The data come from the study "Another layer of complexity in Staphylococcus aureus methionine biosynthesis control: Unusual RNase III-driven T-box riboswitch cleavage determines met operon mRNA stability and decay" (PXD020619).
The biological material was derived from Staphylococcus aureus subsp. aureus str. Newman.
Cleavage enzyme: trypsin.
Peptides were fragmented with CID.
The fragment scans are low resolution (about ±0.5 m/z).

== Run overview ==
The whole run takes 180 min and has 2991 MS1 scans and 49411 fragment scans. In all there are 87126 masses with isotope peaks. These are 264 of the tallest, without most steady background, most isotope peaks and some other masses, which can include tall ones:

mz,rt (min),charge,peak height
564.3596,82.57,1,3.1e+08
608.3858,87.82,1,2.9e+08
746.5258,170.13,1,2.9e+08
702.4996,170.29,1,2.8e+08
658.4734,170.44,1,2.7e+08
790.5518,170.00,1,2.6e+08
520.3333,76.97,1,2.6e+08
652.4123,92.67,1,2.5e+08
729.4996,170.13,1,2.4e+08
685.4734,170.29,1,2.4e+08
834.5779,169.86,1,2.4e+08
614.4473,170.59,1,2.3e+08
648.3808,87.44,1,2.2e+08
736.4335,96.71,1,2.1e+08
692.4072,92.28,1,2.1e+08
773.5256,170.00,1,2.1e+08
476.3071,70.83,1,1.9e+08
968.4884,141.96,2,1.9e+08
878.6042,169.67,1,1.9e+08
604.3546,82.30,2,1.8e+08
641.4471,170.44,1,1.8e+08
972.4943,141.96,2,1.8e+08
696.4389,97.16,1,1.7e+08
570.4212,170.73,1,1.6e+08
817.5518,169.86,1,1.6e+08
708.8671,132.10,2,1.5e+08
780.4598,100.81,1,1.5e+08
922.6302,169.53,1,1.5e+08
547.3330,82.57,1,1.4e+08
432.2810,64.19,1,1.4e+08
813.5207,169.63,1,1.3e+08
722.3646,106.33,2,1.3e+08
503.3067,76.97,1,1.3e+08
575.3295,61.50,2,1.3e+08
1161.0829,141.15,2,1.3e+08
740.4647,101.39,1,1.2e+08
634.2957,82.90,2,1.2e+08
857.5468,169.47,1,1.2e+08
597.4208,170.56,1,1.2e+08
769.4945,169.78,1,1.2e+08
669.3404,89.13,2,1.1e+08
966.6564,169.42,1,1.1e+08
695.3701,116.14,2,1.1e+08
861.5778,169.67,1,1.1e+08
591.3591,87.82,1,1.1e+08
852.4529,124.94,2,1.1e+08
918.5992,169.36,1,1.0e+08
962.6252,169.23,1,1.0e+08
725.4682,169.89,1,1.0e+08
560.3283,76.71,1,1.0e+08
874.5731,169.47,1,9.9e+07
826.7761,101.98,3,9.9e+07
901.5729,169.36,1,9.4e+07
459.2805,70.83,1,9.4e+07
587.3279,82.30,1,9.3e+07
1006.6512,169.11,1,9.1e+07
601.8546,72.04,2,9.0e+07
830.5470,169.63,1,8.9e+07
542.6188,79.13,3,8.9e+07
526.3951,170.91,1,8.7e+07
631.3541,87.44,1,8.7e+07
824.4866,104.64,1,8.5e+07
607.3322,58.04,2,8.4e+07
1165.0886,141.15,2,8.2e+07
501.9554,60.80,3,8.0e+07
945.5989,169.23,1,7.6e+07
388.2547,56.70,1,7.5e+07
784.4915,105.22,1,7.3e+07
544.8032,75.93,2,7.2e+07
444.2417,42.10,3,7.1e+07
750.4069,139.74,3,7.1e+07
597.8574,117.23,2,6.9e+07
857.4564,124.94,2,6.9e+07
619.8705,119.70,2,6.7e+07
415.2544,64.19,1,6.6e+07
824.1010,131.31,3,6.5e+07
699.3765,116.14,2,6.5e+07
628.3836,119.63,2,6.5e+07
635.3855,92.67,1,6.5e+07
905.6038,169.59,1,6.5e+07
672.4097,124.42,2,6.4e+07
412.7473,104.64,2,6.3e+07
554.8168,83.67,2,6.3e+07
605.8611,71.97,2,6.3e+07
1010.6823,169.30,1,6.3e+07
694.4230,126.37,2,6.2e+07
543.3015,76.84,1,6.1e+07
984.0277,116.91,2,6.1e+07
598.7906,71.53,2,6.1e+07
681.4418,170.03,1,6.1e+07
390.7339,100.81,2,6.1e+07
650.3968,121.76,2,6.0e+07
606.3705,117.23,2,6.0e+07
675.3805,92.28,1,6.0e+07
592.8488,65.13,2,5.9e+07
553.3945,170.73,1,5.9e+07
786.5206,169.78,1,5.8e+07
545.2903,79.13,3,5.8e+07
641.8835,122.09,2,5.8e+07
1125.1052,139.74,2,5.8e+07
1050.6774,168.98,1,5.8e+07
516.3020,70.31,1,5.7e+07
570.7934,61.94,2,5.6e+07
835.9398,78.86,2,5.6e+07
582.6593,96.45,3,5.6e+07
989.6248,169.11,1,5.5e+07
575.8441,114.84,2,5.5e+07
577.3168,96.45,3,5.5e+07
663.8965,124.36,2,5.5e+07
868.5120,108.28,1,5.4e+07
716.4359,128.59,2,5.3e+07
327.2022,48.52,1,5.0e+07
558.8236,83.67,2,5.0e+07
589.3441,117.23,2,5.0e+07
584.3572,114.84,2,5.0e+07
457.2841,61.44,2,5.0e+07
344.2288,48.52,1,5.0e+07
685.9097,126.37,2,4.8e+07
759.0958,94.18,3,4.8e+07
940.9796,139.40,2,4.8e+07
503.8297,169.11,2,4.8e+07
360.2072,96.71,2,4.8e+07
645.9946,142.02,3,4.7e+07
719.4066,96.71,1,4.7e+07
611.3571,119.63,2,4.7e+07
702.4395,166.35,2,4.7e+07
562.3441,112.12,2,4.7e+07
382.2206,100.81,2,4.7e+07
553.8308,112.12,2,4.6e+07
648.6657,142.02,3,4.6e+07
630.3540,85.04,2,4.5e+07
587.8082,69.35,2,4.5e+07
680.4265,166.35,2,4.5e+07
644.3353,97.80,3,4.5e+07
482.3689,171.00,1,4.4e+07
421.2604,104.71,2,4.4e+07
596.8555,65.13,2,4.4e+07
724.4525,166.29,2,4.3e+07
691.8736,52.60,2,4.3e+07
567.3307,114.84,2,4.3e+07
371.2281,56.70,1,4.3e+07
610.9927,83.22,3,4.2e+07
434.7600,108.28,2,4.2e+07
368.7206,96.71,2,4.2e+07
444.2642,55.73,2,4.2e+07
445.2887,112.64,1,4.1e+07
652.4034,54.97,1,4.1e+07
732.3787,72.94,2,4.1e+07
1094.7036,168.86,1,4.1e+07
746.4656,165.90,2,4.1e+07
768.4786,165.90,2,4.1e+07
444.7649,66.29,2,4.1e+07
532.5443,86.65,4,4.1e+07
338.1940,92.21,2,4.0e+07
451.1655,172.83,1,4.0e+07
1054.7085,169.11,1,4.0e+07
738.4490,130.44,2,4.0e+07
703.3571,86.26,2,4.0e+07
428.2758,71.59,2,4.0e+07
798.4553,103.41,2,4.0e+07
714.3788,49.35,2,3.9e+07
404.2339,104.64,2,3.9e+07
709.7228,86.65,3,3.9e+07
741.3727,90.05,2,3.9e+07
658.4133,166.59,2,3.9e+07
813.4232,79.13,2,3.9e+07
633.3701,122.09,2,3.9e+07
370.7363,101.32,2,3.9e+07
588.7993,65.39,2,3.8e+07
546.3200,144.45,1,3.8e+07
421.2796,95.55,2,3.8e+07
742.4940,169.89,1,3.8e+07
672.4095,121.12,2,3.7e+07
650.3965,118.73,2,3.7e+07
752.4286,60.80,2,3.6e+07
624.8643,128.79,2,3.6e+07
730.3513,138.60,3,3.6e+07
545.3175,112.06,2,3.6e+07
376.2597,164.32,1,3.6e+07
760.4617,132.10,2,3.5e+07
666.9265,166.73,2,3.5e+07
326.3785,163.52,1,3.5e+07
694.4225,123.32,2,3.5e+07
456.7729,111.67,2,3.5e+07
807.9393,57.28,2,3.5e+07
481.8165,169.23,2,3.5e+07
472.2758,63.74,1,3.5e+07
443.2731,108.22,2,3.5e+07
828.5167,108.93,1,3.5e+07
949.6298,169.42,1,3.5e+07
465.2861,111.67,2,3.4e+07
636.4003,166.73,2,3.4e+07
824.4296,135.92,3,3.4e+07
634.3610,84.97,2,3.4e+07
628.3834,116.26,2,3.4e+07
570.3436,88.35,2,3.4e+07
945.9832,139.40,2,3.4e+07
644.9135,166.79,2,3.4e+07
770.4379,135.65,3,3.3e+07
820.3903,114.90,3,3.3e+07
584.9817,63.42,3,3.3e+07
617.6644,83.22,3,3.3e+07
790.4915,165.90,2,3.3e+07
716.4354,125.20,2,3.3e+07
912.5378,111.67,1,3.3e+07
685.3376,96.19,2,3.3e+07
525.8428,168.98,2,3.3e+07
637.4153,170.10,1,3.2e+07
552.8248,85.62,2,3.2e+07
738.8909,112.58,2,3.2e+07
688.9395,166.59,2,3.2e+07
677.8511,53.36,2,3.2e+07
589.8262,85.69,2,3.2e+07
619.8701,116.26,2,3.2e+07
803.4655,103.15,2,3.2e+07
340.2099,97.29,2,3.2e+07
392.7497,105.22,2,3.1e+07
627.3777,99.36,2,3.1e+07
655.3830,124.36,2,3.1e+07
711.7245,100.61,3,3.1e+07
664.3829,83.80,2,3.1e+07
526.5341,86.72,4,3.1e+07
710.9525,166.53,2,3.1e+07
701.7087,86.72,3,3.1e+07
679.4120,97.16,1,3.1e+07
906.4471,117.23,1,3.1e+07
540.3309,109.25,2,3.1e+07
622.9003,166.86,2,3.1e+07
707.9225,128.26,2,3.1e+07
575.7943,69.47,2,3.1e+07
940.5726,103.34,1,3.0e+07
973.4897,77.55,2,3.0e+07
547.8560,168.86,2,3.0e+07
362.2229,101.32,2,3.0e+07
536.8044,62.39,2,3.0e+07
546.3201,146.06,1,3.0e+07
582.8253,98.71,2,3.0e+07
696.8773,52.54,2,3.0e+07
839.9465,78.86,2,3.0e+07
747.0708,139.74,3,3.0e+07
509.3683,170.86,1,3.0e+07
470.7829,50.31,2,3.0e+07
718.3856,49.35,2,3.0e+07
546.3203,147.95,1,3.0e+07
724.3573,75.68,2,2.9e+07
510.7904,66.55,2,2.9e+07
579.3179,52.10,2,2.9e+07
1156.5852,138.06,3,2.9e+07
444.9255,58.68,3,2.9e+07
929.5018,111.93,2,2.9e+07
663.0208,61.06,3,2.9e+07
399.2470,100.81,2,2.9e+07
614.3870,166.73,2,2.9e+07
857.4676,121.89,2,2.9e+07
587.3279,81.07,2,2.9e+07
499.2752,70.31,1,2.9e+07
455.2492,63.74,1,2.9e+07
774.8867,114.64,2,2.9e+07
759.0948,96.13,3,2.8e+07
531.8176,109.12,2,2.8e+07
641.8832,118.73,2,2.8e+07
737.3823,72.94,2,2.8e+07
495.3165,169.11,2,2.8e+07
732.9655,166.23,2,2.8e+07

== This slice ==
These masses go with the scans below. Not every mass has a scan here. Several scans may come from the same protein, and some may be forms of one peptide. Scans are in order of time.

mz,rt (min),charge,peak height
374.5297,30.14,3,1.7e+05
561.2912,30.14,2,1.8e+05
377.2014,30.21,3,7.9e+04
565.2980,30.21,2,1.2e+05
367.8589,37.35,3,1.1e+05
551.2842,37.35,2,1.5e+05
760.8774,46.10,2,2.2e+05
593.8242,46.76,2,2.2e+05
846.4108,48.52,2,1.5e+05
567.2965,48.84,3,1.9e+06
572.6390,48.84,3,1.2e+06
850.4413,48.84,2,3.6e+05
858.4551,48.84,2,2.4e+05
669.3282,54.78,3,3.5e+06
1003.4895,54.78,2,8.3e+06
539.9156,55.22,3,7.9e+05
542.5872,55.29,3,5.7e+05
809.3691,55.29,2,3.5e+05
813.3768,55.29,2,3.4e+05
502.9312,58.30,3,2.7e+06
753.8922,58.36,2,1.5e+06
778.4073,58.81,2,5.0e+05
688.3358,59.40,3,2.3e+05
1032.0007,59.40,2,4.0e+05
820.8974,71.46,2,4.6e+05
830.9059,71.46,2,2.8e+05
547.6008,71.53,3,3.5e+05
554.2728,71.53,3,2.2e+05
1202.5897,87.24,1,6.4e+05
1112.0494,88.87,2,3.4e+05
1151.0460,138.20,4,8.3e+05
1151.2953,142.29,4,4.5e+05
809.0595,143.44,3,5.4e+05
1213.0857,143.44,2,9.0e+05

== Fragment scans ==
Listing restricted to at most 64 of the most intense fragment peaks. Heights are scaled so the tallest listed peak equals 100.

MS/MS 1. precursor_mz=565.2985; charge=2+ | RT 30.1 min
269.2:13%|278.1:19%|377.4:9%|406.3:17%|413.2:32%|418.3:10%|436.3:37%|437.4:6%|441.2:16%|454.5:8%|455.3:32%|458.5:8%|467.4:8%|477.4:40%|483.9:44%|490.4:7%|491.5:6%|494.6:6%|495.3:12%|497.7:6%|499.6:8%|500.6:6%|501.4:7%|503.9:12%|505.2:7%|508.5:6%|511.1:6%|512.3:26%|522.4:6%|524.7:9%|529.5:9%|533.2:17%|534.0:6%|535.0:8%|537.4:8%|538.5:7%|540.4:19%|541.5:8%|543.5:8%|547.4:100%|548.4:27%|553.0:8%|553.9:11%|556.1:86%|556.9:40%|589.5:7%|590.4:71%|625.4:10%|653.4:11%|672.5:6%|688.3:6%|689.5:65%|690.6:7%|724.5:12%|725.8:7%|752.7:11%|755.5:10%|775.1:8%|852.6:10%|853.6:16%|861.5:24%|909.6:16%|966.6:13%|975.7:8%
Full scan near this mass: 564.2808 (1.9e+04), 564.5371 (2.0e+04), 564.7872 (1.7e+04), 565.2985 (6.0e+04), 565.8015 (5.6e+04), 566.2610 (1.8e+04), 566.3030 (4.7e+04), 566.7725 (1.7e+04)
Proposed peptide: YGGYVLAHNK(+8) [high, 99%]
Protein: Phosphoglucosamine mutase (glmM, A6QJ02)
Explained peaks: prec-H2O²⁺ 556.1, y5 590.4, y6 689.5, y9²⁺ 483.9, y4 477.4, a4 413.2, y8²⁺ 455.3, b8 861.5, b5 540.4, b3 278.1, y3 406.3, b4 441.2, y8 909.6, y2 269.2, y9 966.6, b7 724.5, b6 653.4, y7 852.6, a6 625.4, b9 975.7, b5+i 541.5, y6+i 690.6, y6-NH3 672.5, b5-H2O 522.4

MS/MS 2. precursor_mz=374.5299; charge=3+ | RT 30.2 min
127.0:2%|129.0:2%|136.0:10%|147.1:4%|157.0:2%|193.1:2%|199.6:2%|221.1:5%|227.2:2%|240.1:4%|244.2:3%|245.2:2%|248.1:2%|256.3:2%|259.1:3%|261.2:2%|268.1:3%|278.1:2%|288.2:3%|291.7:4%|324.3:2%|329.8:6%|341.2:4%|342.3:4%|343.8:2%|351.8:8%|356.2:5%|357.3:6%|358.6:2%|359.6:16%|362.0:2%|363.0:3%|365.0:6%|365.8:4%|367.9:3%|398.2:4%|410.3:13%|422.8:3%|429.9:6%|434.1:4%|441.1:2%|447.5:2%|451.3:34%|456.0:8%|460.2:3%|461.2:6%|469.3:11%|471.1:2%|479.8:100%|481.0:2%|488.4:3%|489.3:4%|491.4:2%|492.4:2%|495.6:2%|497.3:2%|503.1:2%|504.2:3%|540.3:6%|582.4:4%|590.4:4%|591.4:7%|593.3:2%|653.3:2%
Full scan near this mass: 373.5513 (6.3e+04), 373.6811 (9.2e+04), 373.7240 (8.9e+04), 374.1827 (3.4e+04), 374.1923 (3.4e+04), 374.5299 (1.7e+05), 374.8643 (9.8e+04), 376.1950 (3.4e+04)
Against scan 1, the neutral mass is about 8.01 Da lighter. Recurring here: that scan's b5 and b6. Shifted by that mass, divided by the ion's charge: scan 1's y2 to 261.2, y3 to 398.2, y4 to 469.3, y5 to 582.4, y9²⁺ to 479.8.
Proposed peptide: YGGYVLAHNK [high, 99%]
Protein: Phosphoglucosamine mutase (glmM, A6QJ02)
Explained peaks: y9²⁺ 479.8, y8²⁺ or y4-H2O 451.3, y4 469.3, imm Y 136.0, b5 540.3, b2 221.1, y5²⁺ 291.7, y5 582.4, y3 398.2, y1 147.1, y6²⁺ 341.2, y2-NH3 244.2, y2 261.2, b6 653.3

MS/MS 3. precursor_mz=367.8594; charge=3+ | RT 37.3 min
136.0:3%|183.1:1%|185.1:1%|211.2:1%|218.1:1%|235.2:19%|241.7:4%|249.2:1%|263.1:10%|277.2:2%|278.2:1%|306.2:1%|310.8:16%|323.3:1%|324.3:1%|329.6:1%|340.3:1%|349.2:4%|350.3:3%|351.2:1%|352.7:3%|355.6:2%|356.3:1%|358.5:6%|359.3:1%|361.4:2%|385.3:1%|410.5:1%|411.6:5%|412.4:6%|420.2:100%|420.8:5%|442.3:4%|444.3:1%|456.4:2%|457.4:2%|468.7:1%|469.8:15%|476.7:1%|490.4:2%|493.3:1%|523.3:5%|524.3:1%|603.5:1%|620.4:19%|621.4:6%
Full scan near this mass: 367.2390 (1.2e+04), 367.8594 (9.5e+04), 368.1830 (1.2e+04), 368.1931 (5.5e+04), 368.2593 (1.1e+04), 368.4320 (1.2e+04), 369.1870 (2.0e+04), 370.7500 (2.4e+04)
Proposed peptide: YVVEEMR(+10)R(+10) [high, 99%]
Protein: Phosphoglucosamine mutase (glmM, A6QJ02)
Explained peaks: y6²⁺ 420.2, b5 620.4, a2 235.2, b5²⁺ 310.8, y7²⁺ 469.8, b2 263.1, b5+i 621.4

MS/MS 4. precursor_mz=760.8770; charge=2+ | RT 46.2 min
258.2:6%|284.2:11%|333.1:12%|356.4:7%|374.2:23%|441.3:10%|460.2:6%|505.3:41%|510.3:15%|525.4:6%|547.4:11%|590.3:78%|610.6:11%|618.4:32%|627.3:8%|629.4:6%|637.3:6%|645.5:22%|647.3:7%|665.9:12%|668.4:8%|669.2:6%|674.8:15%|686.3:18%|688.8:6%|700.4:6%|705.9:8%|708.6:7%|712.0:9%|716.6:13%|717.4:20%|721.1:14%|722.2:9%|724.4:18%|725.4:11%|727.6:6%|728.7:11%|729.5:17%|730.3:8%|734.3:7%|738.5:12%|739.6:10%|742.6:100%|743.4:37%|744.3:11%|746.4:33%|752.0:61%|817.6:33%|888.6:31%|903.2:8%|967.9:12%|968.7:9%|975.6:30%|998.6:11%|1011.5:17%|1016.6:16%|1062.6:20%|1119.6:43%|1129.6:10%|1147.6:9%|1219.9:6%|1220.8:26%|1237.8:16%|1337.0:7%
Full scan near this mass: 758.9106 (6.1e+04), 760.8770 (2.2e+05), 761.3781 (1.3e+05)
Proposed peptide: TAGATGSSAAQIMAQR [high, 99%]
Protein: Probable transglycosylase IsaA (isaA, A6QK59)
Explained peaks: prec-H2O²⁺ 752.0, y11 1119.6, y4 505.3, y7 817.6, y6 746.4, y5 618.4, y8 888.6, y9 975.6, y12 1220.8, y3 374.2, y10 1062.6, b9-H2O 686.3, y6-NH3 729.5, b12 1016.6, b12-H2O 998.6, b6-H2O 441.3, b13-H2O 1129.6, b13 1147.6, b11 903.2, y3-H2O 356.4, y13-H2O²⁺ 637.3

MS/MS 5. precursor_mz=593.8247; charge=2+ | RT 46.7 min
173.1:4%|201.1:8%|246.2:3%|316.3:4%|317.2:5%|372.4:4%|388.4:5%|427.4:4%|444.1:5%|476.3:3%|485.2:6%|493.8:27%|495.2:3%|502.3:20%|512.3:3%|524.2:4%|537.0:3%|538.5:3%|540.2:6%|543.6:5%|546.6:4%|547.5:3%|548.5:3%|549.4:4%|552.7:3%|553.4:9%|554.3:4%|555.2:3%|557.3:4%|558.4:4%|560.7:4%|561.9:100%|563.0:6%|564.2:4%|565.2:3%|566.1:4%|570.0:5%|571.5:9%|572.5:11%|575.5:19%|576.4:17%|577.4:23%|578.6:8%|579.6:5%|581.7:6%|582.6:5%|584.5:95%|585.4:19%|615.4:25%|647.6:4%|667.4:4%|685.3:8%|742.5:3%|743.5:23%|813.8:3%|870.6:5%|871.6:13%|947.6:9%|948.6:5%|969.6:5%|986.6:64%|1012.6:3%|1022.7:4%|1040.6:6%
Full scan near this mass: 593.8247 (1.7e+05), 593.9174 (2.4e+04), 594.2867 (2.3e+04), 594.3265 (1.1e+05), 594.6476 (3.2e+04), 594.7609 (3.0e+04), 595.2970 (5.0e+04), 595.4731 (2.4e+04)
Proposed peptide: TVDQQINAAVK [high, 99%]
Protein: Probable transglycosylase IsaA (isaA, A6QK59)
Explained peaks: prec-H2O²⁺ 584.5, y9 986.6, y9²⁺ 493.8, y6 615.4, y7 743.5, y5 502.3, y8 871.6, b5 572.5, b2 201.1, b6 685.3, b10 1040.6, b4 444.1, y3 317.2, b8 870.6, y9-NH3 969.6, y4 388.4, b6-H2O 667.4, b10-H2O 1022.7, b3 316.3, b4-NH3 427.4, a2 173.1, y2 246.2

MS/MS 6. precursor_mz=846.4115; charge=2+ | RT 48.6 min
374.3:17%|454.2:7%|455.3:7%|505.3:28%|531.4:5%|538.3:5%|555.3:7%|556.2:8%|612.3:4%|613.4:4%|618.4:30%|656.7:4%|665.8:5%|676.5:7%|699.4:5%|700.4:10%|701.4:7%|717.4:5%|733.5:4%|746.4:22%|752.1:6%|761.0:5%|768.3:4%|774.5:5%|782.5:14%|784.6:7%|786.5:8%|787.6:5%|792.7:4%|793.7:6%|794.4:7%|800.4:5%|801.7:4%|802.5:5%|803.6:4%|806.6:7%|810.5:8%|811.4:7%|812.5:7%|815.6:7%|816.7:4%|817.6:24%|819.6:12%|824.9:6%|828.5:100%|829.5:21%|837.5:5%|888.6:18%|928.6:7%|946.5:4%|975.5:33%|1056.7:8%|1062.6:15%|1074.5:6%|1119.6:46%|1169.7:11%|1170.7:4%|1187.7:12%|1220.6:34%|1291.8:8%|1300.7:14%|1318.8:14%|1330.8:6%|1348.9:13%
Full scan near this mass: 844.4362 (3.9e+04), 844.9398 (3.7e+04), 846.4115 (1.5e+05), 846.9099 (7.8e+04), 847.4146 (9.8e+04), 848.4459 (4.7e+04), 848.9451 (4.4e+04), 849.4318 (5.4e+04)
Against scan 4, the neutral mass is about 171.07 Da heavier. Shared peaks include that scan's y5, y6, y7, y8, y9, y10, y11 and y12. Shifted by that mass: scan 4's b11 to 1074.5 (b13 here), b12 to 1187.7 (b14 here), b13 to 1318.8 (b15 here).
Proposed peptide: GNTAGATGSSAAQIMAQR [high, 99%]
Protein: Probable transglycosylase IsaA (isaA, A6QK59)
Explained peaks: y11 1119.6, y12 1220.6, y9 975.5, y5 618.4, y4 505.3, y7 817.6, y6 746.4, y8 888.6, y3 374.3, y10 1062.6, b15-H2O 1300.7, b15 1318.8, y14 1348.9, b14 1187.7, b14-H2O 1169.7, b9-NH3 700.4, b13-H2O 1056.7, b7-NH3 556.2, y13 1291.8, b10-H2O 786.5, b7-H2O 555.3, b6-NH3 455.3, b12-H2O 928.6, y14-H2O 1330.8, b13 1074.5, y16²⁺ 761.0, y7-NH3 800.4, b9-H2O 699.4, prec-H2O²⁺ 837.5, b10-H2O+i 787.6, b9 717.4, b12 946.5, b8-H2O 612.3

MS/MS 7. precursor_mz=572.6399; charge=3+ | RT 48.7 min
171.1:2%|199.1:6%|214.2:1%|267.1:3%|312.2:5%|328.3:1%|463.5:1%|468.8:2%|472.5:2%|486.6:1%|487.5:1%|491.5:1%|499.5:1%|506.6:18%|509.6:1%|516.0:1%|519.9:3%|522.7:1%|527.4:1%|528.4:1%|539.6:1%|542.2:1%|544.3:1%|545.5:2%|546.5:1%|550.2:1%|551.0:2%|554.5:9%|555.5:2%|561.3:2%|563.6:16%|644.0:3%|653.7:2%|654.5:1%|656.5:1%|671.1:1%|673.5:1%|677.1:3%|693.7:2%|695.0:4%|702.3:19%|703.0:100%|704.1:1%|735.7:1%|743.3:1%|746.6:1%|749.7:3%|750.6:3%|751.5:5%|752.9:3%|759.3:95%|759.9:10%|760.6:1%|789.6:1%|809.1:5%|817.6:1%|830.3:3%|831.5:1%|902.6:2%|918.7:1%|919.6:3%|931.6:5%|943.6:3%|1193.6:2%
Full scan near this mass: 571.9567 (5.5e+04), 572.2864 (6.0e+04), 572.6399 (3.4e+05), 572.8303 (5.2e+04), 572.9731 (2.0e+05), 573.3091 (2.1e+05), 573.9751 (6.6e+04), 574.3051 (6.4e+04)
Proposed peptide: VVIPEEEETQVK(+8)DGK(+8) [high, 99%]
Protein: Transcription termination/antitermination protein NusG (nusG, P0C1S3)
Explained peaks: y12²⁺ 703.0, y13²⁺ 759.3, y13³⁺ 506.6, b2 199.1, y14²⁺ 809.1, b3 312.2, b13²⁺ 752.9, a2 171.1, y8-H2O 902.6

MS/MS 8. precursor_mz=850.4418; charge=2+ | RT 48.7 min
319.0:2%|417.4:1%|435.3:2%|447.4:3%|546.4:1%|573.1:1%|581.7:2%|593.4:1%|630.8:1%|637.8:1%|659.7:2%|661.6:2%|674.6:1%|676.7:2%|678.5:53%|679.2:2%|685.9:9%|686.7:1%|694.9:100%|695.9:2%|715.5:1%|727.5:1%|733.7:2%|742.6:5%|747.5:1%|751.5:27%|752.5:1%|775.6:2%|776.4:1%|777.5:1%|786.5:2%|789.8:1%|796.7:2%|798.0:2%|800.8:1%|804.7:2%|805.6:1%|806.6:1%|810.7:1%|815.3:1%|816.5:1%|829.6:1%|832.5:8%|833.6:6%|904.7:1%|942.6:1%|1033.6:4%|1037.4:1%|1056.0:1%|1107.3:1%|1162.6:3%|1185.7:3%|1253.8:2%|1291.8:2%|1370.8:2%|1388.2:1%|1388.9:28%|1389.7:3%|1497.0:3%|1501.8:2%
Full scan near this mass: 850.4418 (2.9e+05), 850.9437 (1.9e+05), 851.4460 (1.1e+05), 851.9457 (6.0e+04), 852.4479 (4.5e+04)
Proposed peptide: VVIPEEEETQVKDGK [high, 99%]
Protein: Transcription termination/antitermination protein NusG (nusG, P0C1S3)
Explained peaks: y12²⁺ 694.9, y12 1388.9, y13²⁺ 751.5, y12-H2O²⁺ 685.9, y13-H2O²⁺ 742.6, y9 1033.6, b13 1497.0, y12+i 1389.7, y4 447.4, y10 1162.6, y10²⁺ 581.7, y7 775.6, y7+i 776.4

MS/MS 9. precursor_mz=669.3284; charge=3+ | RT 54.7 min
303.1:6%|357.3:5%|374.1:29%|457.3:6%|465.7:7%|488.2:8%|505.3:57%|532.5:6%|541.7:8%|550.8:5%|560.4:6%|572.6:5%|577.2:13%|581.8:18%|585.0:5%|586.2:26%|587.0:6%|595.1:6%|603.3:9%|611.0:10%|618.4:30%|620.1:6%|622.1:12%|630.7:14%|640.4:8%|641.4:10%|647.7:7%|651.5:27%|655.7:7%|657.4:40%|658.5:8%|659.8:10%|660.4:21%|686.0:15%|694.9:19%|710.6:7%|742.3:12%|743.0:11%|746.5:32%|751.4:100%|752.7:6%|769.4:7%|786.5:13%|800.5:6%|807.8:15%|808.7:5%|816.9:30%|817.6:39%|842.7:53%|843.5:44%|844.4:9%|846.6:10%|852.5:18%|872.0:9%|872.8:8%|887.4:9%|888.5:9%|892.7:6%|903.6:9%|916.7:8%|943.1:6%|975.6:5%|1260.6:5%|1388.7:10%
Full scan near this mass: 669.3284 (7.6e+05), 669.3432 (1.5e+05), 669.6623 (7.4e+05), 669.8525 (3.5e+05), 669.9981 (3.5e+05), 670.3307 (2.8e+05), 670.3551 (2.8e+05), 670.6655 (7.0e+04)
Compared with scan 6, the neutral mass is about 314.15 Da heavier. Shared peaks include scan 6's y4, y5, y6, y7, y8 and y9. Shifted by that mass: that scan's b12 to 1260.6 (b15 here), b13 to 1388.7 (b16 here).
Proposed peptide: LSNGNTAGATGSSAAQIMAQR [high, 99%]
Protein: Probable transglycosylase IsaA (isaA, A6QK59)
Explained peaks: b17²⁺ 751.4, y4 505.3, y7 817.6, y6 746.5, y5 618.4, b18²⁺ 816.9, y3 or y6²⁺ 374.1, b14-H2O²⁺ 586.2, b16²⁺ 694.9, b19²⁺ 852.5, b16-H2O²⁺ 686.0, b18-H2O²⁺ 807.8, b15²⁺ 630.7, b9 786.5, b15-H2O²⁺ 622.1, b17-H2O²⁺ 742.3, y12²⁺ 611.0, y18²⁺ 846.6, b16 1388.7, b7-NH3 641.4, y8 888.5, b10 887.4, y19²⁺ 903.6, b20²⁺ 916.7, b7-H2O 640.4, b9-NH3 769.4, y15²⁺ 710.6, y2 303.1, y7-NH3 800.5, y3-NH3 357.3, b13-H2O²⁺ 550.8, b15 1260.6, y9 975.6

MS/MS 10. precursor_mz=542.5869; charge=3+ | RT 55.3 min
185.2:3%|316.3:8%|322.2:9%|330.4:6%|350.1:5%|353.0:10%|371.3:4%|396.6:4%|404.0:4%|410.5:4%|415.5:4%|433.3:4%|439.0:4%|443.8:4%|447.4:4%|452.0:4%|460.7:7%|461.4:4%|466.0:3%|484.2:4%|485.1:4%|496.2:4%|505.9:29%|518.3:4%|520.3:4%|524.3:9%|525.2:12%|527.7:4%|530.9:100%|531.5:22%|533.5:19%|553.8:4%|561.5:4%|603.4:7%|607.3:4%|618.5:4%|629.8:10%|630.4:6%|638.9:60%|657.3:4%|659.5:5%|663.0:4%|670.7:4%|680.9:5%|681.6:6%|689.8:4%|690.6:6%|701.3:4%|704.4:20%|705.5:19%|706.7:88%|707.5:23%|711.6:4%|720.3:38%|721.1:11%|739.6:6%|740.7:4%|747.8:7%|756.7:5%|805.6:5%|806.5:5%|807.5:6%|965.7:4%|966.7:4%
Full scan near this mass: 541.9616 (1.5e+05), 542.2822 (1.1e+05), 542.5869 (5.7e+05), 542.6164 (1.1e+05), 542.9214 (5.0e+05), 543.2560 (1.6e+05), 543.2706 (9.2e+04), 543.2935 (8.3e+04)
Proposed peptide: WYAVHTYSGYENK(+8) [high, 99%]
Protein: Transcription termination/antitermination protein NusG (nusG, P0C1S3)
Explained peaks: y11²⁺ 638.9, y12²⁺ 720.3, b9²⁺ 533.5, y11-H2O²⁺ 629.8, y6²⁺ 353.0, b9-H2O²⁺ 524.3, a2 322.2, y10²⁺ 603.4, b2 350.1, b4 520.3, y9²⁺ 553.8, b5 657.3

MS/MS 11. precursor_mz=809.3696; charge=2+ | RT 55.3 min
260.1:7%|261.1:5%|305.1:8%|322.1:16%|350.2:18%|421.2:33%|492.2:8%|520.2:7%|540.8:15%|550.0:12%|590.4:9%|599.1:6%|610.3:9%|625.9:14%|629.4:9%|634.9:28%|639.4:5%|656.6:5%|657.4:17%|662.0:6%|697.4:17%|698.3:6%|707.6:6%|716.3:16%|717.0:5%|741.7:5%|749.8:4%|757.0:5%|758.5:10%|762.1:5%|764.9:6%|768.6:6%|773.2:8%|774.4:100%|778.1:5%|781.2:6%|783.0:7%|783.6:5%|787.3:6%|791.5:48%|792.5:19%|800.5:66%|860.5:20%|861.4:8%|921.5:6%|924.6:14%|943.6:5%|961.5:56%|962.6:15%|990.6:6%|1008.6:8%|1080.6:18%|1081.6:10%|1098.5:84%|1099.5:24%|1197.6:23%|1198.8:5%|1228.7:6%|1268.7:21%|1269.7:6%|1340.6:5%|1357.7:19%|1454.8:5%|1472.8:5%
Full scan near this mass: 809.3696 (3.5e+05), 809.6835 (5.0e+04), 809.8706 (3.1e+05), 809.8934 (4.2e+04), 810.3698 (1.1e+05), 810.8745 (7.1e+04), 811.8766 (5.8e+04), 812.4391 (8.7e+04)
Compared with scan 10, the neutral mass is about 8.01 Da lighter. Recurring here: that scan's b2, b4 and b5. Shifted by that mass, divided by the ion's charge: that scan's y9²⁺ to 550.0, y11²⁺ to 634.9, y12²⁺ to 716.3.
Proposed peptide: WYAVHTYSGYENK [high, 99%]
Protein: Transcription termination/antitermination protein NusG (nusG, P0C1S3)
Explained peaks: y9 1098.5, prec-H2O²⁺ 800.5, y8 961.5, b3 421.2, y11²⁺ 634.9, y9+i 1099.5, y10 1197.6, y11 1268.7, y7 860.5, b11 1357.7, b2 350.2, y9-H2O 1080.6, b5 657.4, y6 697.4, y12²⁺ 716.3, a2 322.1, y9-H2O²⁺ 540.8, y8+i 962.6, y11-H2O²⁺ 625.9, y9²⁺ 550.0, b6 758.5, y9-H2O+i 1081.6, y5 610.3, a5 629.4, y10-H2O²⁺ 590.4, b8 1008.6, y7+i 861.4, b4 520.2, y11+i 1269.7, b7 921.5, b8-H2O 990.6, b10 1228.7, y6+i 698.3, y8-H2O 943.6, y10+i 1198.8, b11-NH3 1340.6, b5-H2O 639.4

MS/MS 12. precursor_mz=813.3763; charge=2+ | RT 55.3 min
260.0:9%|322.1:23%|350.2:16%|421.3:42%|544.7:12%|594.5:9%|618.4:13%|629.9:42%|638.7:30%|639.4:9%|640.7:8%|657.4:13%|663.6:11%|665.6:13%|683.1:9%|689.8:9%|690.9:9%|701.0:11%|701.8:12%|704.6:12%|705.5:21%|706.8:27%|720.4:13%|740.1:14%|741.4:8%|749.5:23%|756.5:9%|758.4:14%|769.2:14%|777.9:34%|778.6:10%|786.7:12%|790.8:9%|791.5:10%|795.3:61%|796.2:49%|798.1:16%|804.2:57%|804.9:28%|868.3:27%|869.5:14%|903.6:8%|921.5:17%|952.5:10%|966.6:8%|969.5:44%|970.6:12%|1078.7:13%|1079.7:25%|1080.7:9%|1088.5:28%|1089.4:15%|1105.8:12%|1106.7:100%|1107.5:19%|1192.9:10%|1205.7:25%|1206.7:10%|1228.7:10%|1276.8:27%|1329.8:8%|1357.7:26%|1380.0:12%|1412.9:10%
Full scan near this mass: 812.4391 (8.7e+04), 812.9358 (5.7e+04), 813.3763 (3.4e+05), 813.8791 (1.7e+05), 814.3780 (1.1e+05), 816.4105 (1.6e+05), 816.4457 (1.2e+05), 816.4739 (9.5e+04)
The same neutral mass as scan 10, at another charge and at about the same time. Recurring here: that scan's b2, b5 and y12²⁺.
Proposed peptide: WYAVHTYSGYENK(+8) [high, 99%]
Protein: Transcription termination/antitermination protein NusG (nusG, P0C1S3)
Explained peaks: y9 1106.7, prec-H2O²⁺ 804.2, y8 969.5, y11-H2O²⁺ 629.9, b3 421.3, y7 868.3, y11 1276.8, b11 1357.7, y10 1205.7, a2 322.1, y6 705.5, y9+i 1107.5, b7 921.5, b2 350.2, b6 758.4, y7+i 869.5, y12²⁺ 720.4, y5 618.4, b5 657.4, y8+i 970.6, y10+i 1206.7, y8-NH3 952.5, b10 1228.7, b5-H2O 639.4, b7-H2O 903.6, a11 1329.8

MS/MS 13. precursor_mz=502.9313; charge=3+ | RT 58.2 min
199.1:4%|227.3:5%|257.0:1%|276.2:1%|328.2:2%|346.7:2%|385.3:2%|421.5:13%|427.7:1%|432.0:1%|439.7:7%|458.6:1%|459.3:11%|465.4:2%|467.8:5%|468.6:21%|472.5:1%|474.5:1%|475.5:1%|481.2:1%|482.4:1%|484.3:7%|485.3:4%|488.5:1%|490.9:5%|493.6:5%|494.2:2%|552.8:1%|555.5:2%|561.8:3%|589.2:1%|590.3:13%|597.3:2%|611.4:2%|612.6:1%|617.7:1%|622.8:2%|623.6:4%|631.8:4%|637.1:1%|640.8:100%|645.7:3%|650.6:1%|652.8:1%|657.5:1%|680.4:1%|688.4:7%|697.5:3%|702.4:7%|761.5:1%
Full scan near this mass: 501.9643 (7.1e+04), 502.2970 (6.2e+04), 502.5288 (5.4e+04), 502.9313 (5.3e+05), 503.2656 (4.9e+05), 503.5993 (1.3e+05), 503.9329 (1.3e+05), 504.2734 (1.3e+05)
Proposed peptide: LLTGEDGEHAVLSR(+10) [high, 99%]
Protein: UPF0355 protein SAV0387 (SAV0387, Q99WJ2)
Explained peaks: y12²⁺ 640.8, y11²⁺ 590.3, y13-H2O³⁺ 459.3, y8²⁺ 439.7, y4 484.3, b9-H2O²⁺ 467.8, b2 227.3, a2 199.1, y13²⁺ 697.5, b6-H2O 611.4, b3 328.2, b6-H2O+i 612.6

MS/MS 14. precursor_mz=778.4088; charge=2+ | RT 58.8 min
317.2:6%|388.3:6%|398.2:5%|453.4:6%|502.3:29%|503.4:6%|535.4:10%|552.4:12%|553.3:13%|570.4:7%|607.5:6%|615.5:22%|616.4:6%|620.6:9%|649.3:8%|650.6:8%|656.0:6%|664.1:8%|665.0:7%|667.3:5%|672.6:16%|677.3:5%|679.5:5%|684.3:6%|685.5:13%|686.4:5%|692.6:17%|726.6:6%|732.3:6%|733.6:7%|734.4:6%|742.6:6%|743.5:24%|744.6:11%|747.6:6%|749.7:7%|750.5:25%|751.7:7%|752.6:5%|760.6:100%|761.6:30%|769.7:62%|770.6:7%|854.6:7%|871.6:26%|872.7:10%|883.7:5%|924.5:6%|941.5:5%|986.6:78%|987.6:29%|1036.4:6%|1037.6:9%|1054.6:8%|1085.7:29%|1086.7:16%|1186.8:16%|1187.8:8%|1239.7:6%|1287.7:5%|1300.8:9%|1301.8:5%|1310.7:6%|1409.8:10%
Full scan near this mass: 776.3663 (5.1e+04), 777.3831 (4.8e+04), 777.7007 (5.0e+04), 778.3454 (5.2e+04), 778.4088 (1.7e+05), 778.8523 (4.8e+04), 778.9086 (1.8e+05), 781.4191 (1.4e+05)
Compared with scan 5, the neutral mass is about 369.17 Da heavier. Recurring here: scan 5's y3, y4, y5, y6, y7, y8 and y9. Shifted by that mass: that scan's b2 to 570.4 (b6 here), b3 to 685.5 (b7 here), b5 to 941.5 (b9 here), b6 to 1054.6 (b10 here), b8 to 1239.7 (b12 here).
Proposed peptide: GPTNTVDQQINAAVK [high, 99%]
Protein: Probable transglycosylase IsaA (isaA, A6QK59)
Explained peaks: y9 986.6, prec-H2O²⁺ 769.7, y9+i 987.6, y5 502.3, y10 1085.7, y8 871.6, y7 743.5, y6 615.5, y13-H2O²⁺ 692.6, y10+i 1086.7, y11 1186.8, b7 685.5, b6-NH3 553.3, b6-H2O 552.4, y7+i 744.6, y8+i 872.7, b14 1409.8, y12 1300.8, b10-NH3 1037.6, y11+i 1187.8, b10 1054.6, b6 570.4, y8-NH3 854.6, y7-NH3 726.6, b13 1310.7, y4 388.3, y3 317.2, b12 1239.7, b9-NH3 924.5, y5+i 503.4, y6+i 616.4, b5-H2O 453.4, b7-H2O 667.3, b7+i 686.4, y12+i 1301.8, b9 941.5

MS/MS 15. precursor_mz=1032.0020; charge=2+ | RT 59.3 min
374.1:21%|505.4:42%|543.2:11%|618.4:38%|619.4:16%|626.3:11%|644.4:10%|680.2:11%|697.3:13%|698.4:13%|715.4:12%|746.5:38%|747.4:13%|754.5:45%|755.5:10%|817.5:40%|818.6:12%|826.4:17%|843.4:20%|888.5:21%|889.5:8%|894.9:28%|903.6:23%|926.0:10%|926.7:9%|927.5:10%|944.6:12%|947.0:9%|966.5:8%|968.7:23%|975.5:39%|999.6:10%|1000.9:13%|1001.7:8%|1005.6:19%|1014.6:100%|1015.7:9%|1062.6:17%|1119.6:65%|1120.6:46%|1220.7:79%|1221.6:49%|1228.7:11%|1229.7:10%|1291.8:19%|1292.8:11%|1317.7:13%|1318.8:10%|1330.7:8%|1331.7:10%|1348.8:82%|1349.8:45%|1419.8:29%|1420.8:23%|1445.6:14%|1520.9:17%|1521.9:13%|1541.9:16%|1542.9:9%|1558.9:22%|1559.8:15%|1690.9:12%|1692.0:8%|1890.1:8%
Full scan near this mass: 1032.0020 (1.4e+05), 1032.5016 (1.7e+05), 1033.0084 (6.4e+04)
Proposed peptide: (cam)-LSNGNTAGATGSSAAQIMAQR [low, 45%] / something unlisted [low, 55%]
Protein: Probable transglycosylase IsaA (isaA, A6QK59), if the peptide is right
Explained peaks: y14 1348.8, y12 1220.7, y11 1119.6, y12+i 1221.6, y11+i 1120.6, b8-H2O 754.5, y14+i 1349.8, y4 505.4, y7 817.5, y9 975.5, y6 746.5, y5 618.4, y15 1419.8, y15+i 1420.8, y19²⁺ 903.6, b17 1558.9, y8 888.5, b9 843.4, y13 1291.8, y10 1062.6, b9-NH3 826.4, y16 1520.9, b17-NH3 1541.9, y5+i 619.4, b17+i 1559.8, b16 1445.6, y6+i 747.4, b7-H2O 697.3, y16+i 1521.9, b15 1317.7, y7+i 818.6, b10 944.6, b7 715.4, b6-H2O 626.3, b14-H2O 1228.7, y13+i 1292.8, b5 543.2, y14-NH3 1331.7, b6 644.4, b10-NH3 927.5, b15+i 1318.8, y20²⁺ 947.0, b17-NH3+i 1542.9, y8+i 889.5

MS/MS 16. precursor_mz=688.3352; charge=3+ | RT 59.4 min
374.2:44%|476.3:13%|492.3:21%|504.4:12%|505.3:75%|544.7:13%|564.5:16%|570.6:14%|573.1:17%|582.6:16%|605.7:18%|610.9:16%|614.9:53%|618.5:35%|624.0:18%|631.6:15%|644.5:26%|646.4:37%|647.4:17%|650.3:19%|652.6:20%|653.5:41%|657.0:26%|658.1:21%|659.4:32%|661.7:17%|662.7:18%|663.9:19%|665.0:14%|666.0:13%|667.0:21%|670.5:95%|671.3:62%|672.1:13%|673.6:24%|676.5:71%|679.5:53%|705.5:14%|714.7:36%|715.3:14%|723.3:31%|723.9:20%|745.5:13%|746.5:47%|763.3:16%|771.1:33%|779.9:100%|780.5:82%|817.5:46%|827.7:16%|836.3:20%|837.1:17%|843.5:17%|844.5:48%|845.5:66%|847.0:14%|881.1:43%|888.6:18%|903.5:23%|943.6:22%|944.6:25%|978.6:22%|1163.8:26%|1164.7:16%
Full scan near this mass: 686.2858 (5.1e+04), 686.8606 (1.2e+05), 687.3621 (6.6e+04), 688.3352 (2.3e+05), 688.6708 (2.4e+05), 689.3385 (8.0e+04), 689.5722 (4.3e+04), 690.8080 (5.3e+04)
Relative to scan 9, the neutral mass is about 57.02 Da heavier. The peaks in common include scan 9's y4, y5, y6, y7, y8, y12²⁺ and y19²⁺. Moved by the same mass, divided by the ion's charge: scan 9's b9 to 843.5, b10 to 944.6, b15²⁺ to 659.4, b16²⁺ to 723.3, b17²⁺ to 779.9.
Proposed peptide: (cam)-LSNGNTAGATGSSAAQIMAQR [medium, 65%] / something unlisted [very low, 35%]
Protein: Probable transglycosylase IsaA (isaA, A6QK59), if the peptide is right
Explained peaks: b17²⁺ 779.9, y4 505.3, b18²⁺ 845.5, b14-H2O²⁺ 614.9, y6 746.5, y7 817.5, y3 374.2, b19²⁺ 881.1, y13²⁺ 646.4, b16-H2O²⁺ 714.7, y5 618.5, b17-H2O²⁺ 771.1, b15²⁺ 659.4, b16²⁺ 723.3, b6 644.5, b10 944.6, y19²⁺ 903.5, b11-H2O²⁺ 492.3, y8 888.6, b14²⁺ 624.0, b9 843.5, y12²⁺ 610.9, b7 715.3

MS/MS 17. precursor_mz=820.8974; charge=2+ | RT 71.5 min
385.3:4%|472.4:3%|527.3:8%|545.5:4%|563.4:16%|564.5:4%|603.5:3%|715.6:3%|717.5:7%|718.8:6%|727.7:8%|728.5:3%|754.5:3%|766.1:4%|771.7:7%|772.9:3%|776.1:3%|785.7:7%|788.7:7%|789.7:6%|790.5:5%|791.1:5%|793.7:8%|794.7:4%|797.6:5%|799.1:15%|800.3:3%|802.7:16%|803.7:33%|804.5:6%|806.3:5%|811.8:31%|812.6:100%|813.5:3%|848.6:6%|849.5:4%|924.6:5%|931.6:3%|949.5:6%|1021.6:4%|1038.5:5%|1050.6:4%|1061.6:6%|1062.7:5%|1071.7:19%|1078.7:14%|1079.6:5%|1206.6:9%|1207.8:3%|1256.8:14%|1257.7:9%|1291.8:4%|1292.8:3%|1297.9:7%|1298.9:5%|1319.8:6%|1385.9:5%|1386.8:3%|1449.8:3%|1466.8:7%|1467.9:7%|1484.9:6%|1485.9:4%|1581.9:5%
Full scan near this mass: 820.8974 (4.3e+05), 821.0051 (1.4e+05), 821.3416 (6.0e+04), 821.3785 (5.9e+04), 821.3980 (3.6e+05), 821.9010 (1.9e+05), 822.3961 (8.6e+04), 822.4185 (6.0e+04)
Proposed peptide: RVESMNMTEQIFR [high, 99%]
Protein: Transcription termination/antitermination protein NusG (nusG, P0C1S3)
Explained peaks: prec-H2O²⁺ 811.8, y4 563.4, b9 1078.7, y10 1256.8, y10+i 1257.7, b10 1206.6, y6 793.7, y12-NH3 1467.9, b6 717.5, b8 949.5, b11 1319.8, b9-NH3 1061.6, b7 848.6, y12 1484.9, b9-NH3+i 1062.7, y8 1038.5, b9+i 1079.6, y11 1385.9, y7 924.6, a11 1291.8, y12+i 1485.9, b3 385.3, y6+i 794.7, a9 1050.6, y4-H2O 545.5, y4+i 564.5, b7+i 849.5, y8-NH3 1021.6, b8-H2O 931.6, b10+i 1207.8, y11+i 1386.8, b4 472.4, b5 603.5, b12-NH3 1449.8

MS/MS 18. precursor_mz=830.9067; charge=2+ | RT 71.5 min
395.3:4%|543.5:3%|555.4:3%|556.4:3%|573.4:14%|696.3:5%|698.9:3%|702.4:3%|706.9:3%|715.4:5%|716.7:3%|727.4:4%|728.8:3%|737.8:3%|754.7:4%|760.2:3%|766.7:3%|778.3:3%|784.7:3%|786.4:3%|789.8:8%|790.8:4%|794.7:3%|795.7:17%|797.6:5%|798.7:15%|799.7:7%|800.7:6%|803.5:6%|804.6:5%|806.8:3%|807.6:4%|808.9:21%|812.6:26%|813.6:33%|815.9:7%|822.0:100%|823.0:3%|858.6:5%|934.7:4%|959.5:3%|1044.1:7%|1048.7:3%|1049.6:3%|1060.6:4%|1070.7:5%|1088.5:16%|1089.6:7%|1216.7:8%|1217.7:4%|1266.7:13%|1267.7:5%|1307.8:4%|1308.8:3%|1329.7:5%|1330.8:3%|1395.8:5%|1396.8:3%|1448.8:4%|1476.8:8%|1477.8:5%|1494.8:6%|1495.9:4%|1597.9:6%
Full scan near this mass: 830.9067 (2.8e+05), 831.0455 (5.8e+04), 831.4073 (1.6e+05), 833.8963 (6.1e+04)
Proposed peptide: R(+10)VESMNMTEQIFR(+10) [high, 99%]
Protein: Transcription termination/antitermination protein NusG (nusG, P0C1S3)
Explained peaks: prec-H2O²⁺ 822.0, b9 1088.5, y4 573.4, y10 1266.7, b10 1216.7, b9+i 1089.6, y6 803.5, y12 1494.8, y10+i 1267.7, y11 1395.8, b11 1329.7, b7 858.6, b6 727.4, b3 395.3, b10+i 1217.7, y12+i 1495.9, y7 934.7, a9 1060.6, a12 1448.8, b11+i 1330.8, y5 702.4, b8 959.5, y8 1048.7, y4-H2O 555.4, y6-NH3 786.4, y11+i 1396.8

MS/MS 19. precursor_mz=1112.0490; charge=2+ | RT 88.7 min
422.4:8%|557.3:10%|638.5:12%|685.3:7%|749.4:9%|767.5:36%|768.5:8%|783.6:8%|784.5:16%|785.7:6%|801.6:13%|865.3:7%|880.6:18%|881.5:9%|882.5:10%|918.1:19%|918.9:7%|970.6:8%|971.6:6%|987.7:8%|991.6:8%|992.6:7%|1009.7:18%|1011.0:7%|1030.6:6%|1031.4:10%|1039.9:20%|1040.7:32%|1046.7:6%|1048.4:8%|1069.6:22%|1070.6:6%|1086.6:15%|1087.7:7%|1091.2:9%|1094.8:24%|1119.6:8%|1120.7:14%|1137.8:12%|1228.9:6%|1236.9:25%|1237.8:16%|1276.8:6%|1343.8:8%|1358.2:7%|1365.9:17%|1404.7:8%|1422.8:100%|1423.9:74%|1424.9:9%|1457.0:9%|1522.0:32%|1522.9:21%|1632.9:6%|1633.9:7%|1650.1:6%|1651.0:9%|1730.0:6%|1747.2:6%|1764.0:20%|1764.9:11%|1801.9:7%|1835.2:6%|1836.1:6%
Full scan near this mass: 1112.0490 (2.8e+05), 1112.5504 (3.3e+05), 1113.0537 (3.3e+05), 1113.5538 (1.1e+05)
Proposed peptide: SGPFANQVGEVQEIETDKFK [high, 99%]
Protein: Transcription termination/antitermination protein NusG (nusG, P0C1S3)
Explained peaks: y12 1422.8, y12+i 1423.9, y6 767.5, y13 1522.0, y10 1236.9, b11-NH3 1069.6, y13+i 1522.9, y15 1764.0, y16²⁺ 918.1, y8 1009.7, y7 880.6, y11 1365.9, b8-NH3 784.5, y10+i 1237.8, b11 1086.6, y9-NH3 1120.7, b8 801.6, y9 1137.8, y5 638.5, y15+i 1764.9, b6-NH3 557.3, y15²⁺ 882.5, y18-H2O²⁺ 1031.4, b14 1457.0, y7+i 881.5, y6-H2O 749.4, y3 422.4, b13 1343.8, b10-NH3 970.6, b8-H2O 783.6, y12-H2O 1404.7, b10 987.7, y6+i 768.5, b7-NH3 685.3, b17 1801.9, y14-NH3+i 1633.9, b11+i 1087.7, y16+i 1836.1, b11-NH3+i 1070.6, y16 1835.2, y14-NH3 1632.9, y14 1650.1, b8-NH3+i 785.7, b10-NH3+i 971.6

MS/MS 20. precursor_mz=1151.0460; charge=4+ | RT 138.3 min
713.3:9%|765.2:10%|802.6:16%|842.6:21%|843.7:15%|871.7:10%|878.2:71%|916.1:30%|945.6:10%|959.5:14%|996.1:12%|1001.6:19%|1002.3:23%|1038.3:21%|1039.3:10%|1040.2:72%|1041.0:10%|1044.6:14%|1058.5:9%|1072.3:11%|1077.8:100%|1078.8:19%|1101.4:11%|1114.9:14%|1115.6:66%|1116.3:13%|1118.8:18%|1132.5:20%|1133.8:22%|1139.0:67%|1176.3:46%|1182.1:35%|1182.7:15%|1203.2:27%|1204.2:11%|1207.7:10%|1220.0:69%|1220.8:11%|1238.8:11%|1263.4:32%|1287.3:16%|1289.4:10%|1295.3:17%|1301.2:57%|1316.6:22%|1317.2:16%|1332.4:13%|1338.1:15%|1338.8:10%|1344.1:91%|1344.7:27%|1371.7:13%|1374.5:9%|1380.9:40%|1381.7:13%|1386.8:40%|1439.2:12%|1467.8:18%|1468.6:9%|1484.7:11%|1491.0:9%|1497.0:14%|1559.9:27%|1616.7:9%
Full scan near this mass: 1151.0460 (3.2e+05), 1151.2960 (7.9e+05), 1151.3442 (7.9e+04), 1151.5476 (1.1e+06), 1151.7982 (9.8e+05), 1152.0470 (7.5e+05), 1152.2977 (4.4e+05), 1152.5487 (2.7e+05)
Proposed peptide: LSDEQENEIEALLDQENPELPRPVGNDIVHYSDYFEGAQK [fairly high, 90%]
Protein: Phosphoglucosamine mutase (glmM, A6QJ02)
Explained peaks: y28³⁺ 1077.8, y35³⁺ 1344.1, y27³⁺ 1040.2, y23³⁺ 878.2, y32³⁺ 1220.0, y30³⁺ 1139.0, y29³⁺ 1115.6, y36³⁺ 1386.8, y31³⁺ 1182.1, y24³⁺ 916.1, y11 1344.7, y21²⁺ 1203.2, y23²⁺ 1316.6, y7 842.6, y38³⁺ or b13-NH3 1467.8, y21³⁺ 802.6, y7+i 843.7, y9 1044.6, b12 1371.7, b13 1484.7, b8 945.6, y10 1207.7, b9 1058.5

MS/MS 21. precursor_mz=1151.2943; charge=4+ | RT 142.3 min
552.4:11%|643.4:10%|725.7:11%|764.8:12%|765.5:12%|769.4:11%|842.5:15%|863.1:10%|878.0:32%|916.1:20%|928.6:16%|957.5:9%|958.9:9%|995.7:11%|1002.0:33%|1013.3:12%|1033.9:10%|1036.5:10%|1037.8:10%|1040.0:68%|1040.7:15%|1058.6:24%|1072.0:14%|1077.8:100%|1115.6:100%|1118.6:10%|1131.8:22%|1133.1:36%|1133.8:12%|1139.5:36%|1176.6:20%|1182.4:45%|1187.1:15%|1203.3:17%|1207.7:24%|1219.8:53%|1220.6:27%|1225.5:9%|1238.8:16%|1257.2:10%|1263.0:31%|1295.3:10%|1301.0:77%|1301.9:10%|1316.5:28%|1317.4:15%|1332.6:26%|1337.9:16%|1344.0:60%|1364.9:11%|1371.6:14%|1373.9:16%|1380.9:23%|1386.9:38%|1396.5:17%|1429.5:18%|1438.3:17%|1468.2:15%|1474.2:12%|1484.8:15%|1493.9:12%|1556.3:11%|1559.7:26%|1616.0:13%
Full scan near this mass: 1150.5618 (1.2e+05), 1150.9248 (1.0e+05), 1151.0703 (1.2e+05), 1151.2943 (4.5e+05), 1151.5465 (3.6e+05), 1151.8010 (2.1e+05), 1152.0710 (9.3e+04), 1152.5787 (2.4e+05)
Proposed peptide: LSDEQENEIEALLDQEN(deam)PELPRPVGNDIVHYSDYFEGAQK [very low, 35%] / LSDEQENEIEALLDQENPELPRPVGN(deam)DIVHYSDYFEGAQK [very low, 35%] / LSDEQENEIEALLDQENPELPRPVGNDIVHYSDYFEGAQK as its M+1 isotope [very low, 15%] / something unlisted [very low, 15%]
Protein: Phosphoglucosamine mutase (glmM, A6QJ02)
Explained peaks under the best match: y29³⁺ 1115.6, y28³⁺ 1077.8, y34³⁺ 1301.0, y35³⁺ 1344.0, y31³⁺ 1182.4, y36³⁺ 1386.9, y30³⁺ 1139.5, y26³⁺ 1002.0, y23³⁺ 878.0, y33³⁺ 1263.0, y23²⁺ 1316.5, y27²⁺ 1559.7, y10 1207.7, b9 1058.6, b24²⁺ 1380.9, y25²⁺ 1438.3, y21²⁺ 1203.3, y24²⁺ 1373.9, y38³⁺ 1468.2, b13 1484.8, y7 842.5, b12 1371.6, y8 957.5

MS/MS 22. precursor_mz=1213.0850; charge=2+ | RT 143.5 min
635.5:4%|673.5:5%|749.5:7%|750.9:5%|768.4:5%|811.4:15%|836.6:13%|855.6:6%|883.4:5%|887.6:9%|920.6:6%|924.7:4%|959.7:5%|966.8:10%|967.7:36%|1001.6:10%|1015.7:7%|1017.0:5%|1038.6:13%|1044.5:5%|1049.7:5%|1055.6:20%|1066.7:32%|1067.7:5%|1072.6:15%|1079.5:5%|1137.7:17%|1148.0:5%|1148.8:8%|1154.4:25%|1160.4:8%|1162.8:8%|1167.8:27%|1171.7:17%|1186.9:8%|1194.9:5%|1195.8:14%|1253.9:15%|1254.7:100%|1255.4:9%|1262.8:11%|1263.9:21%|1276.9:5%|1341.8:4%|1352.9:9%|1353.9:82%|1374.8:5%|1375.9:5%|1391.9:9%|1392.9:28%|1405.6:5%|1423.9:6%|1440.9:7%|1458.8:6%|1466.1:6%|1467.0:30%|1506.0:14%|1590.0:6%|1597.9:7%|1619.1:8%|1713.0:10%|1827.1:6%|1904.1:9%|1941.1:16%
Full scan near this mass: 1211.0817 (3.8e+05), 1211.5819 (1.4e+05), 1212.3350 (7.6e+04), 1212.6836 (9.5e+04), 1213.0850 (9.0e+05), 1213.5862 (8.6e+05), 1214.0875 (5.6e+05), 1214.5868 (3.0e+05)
Proposed peptide: NQELNNDMIVSTVMSNLGFYK(+8) [high, 99%]
Protein: Phosphoglucosamine mutase (glmM, A6QJ02)
Explained peaks: y11 1254.7, y12 1353.9, y8 967.7, y9 1066.7, y13 1467.0, y10 1167.8, b9-NH3 1055.6, b10 1171.7, y17 1941.1, b9 1072.6, b7-NH3 811.4, y7 836.6, y15 1713.0, b17 1904.1, y14 1597.9, b13-H2O 1440.9, y6 749.5, b13 1458.8, b14 1590.0, y16 1827.1, b8 959.7, y9+i 1067.7, y9-NH3 1049.7, a9 1044.5, y5 635.5, b12-H2O 1341.8

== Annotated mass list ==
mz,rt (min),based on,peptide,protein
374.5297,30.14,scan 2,YGGYVLAHNK,glmM
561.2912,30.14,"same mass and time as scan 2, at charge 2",YGGYVLAHNK,glmM
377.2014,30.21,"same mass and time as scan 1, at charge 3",YGGYVLAHNK(+8),glmM
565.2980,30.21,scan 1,YGGYVLAHNK(+8),glmM
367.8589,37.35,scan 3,YVVEEMR(+10)R(+10),glmM
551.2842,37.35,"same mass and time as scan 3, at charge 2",YVVEEMR(+10)R(+10),glmM
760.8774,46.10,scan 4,TAGATGSSAAQIMAQR,isaA
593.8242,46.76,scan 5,TVDQQINAAVK,isaA
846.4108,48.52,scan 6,GNTAGATGSSAAQIMAQR,isaA
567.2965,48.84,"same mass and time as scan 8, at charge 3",VVIPEEEETQVKDGK,nusG
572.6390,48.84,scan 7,VVIPEEEETQVK(+8)DGK(+8),nusG
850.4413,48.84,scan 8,VVIPEEEETQVKDGK,nusG
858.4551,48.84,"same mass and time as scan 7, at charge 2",VVIPEEEETQVK(+8)DGK(+8),nusG
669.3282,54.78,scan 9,LSNGNTAGATGSSAAQIMAQR,isaA
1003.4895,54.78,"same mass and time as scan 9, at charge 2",LSNGNTAGATGSSAAQIMAQR,isaA
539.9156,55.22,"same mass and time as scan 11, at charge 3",WYAVHTYSGYENK,nusG
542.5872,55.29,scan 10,WYAVHTYSGYENK(+8),nusG
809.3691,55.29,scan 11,WYAVHTYSGYENK,nusG
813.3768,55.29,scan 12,WYAVHTYSGYENK(+8),nusG
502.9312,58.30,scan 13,LLTGEDGEHAVLSR(+10),SAV0387
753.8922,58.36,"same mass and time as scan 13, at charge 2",LLTGEDGEHAVLSR(+10),SAV0387
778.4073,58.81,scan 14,GPTNTVDQQINAAVK,isaA
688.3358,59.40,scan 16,(cam)-LSNGNTAGATGSSAAQIMAQR (uncertain),"isaA, if the peptide is right"
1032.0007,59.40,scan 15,(cam)-LSNGNTAGATGSSAAQIMAQR (only a guess),"isaA, if the peptide is right"
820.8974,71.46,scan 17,RVESMNMTEQIFR,nusG
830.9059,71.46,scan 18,R(+10)VESMNMTEQIFR(+10),nusG
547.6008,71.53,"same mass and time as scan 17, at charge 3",RVESMNMTEQIFR,nusG
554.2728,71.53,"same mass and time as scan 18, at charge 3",R(+10)VESMNMTEQIFR(+10),nusG
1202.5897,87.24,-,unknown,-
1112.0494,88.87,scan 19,SGPFANQVGEVQEIETDKFK,nusG
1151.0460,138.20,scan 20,LSDEQENEIEALLDQENPELPRPVGNDIVHYSDYFEGAQK,glmM
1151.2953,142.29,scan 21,LSDEQENEIEALLDQEN(deam)PELPRPVGNDIVHYSDYFEGAQK (modification uncertain),glmM
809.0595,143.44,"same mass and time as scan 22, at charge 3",NQELNNDMIVSTVMSNLGFYK(+8),glmM
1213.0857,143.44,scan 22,NQELNNDMIVSTVMSNLGFYK(+8),glmM

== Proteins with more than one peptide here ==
- Scans 1, 2, 3, 20, 21 and 22: 4 peptides of Phosphoglucosamine mutase (glmM, A6QJ02). These scans cover residues 29-38, 121-160, 274-294 and 312-319 of its 451 residues.
- Scans 4, 5, 6, 9 and 14: 5 peptides of Probable transglycosylase IsaA (isaA, A6QK59). These scans cover residues 148-168 and 207-221 of its 233 residues. Scans 15 and 16 may belong here too.
- Scans 7, 8, 10, 11, 12, 17, 18 and 19: 4 peptides of Transcription termination/antitermination protein NusG (nusG, P0C1S3). These scans cover residues 10-22, 30-57 and 139-158 of its 182 residues.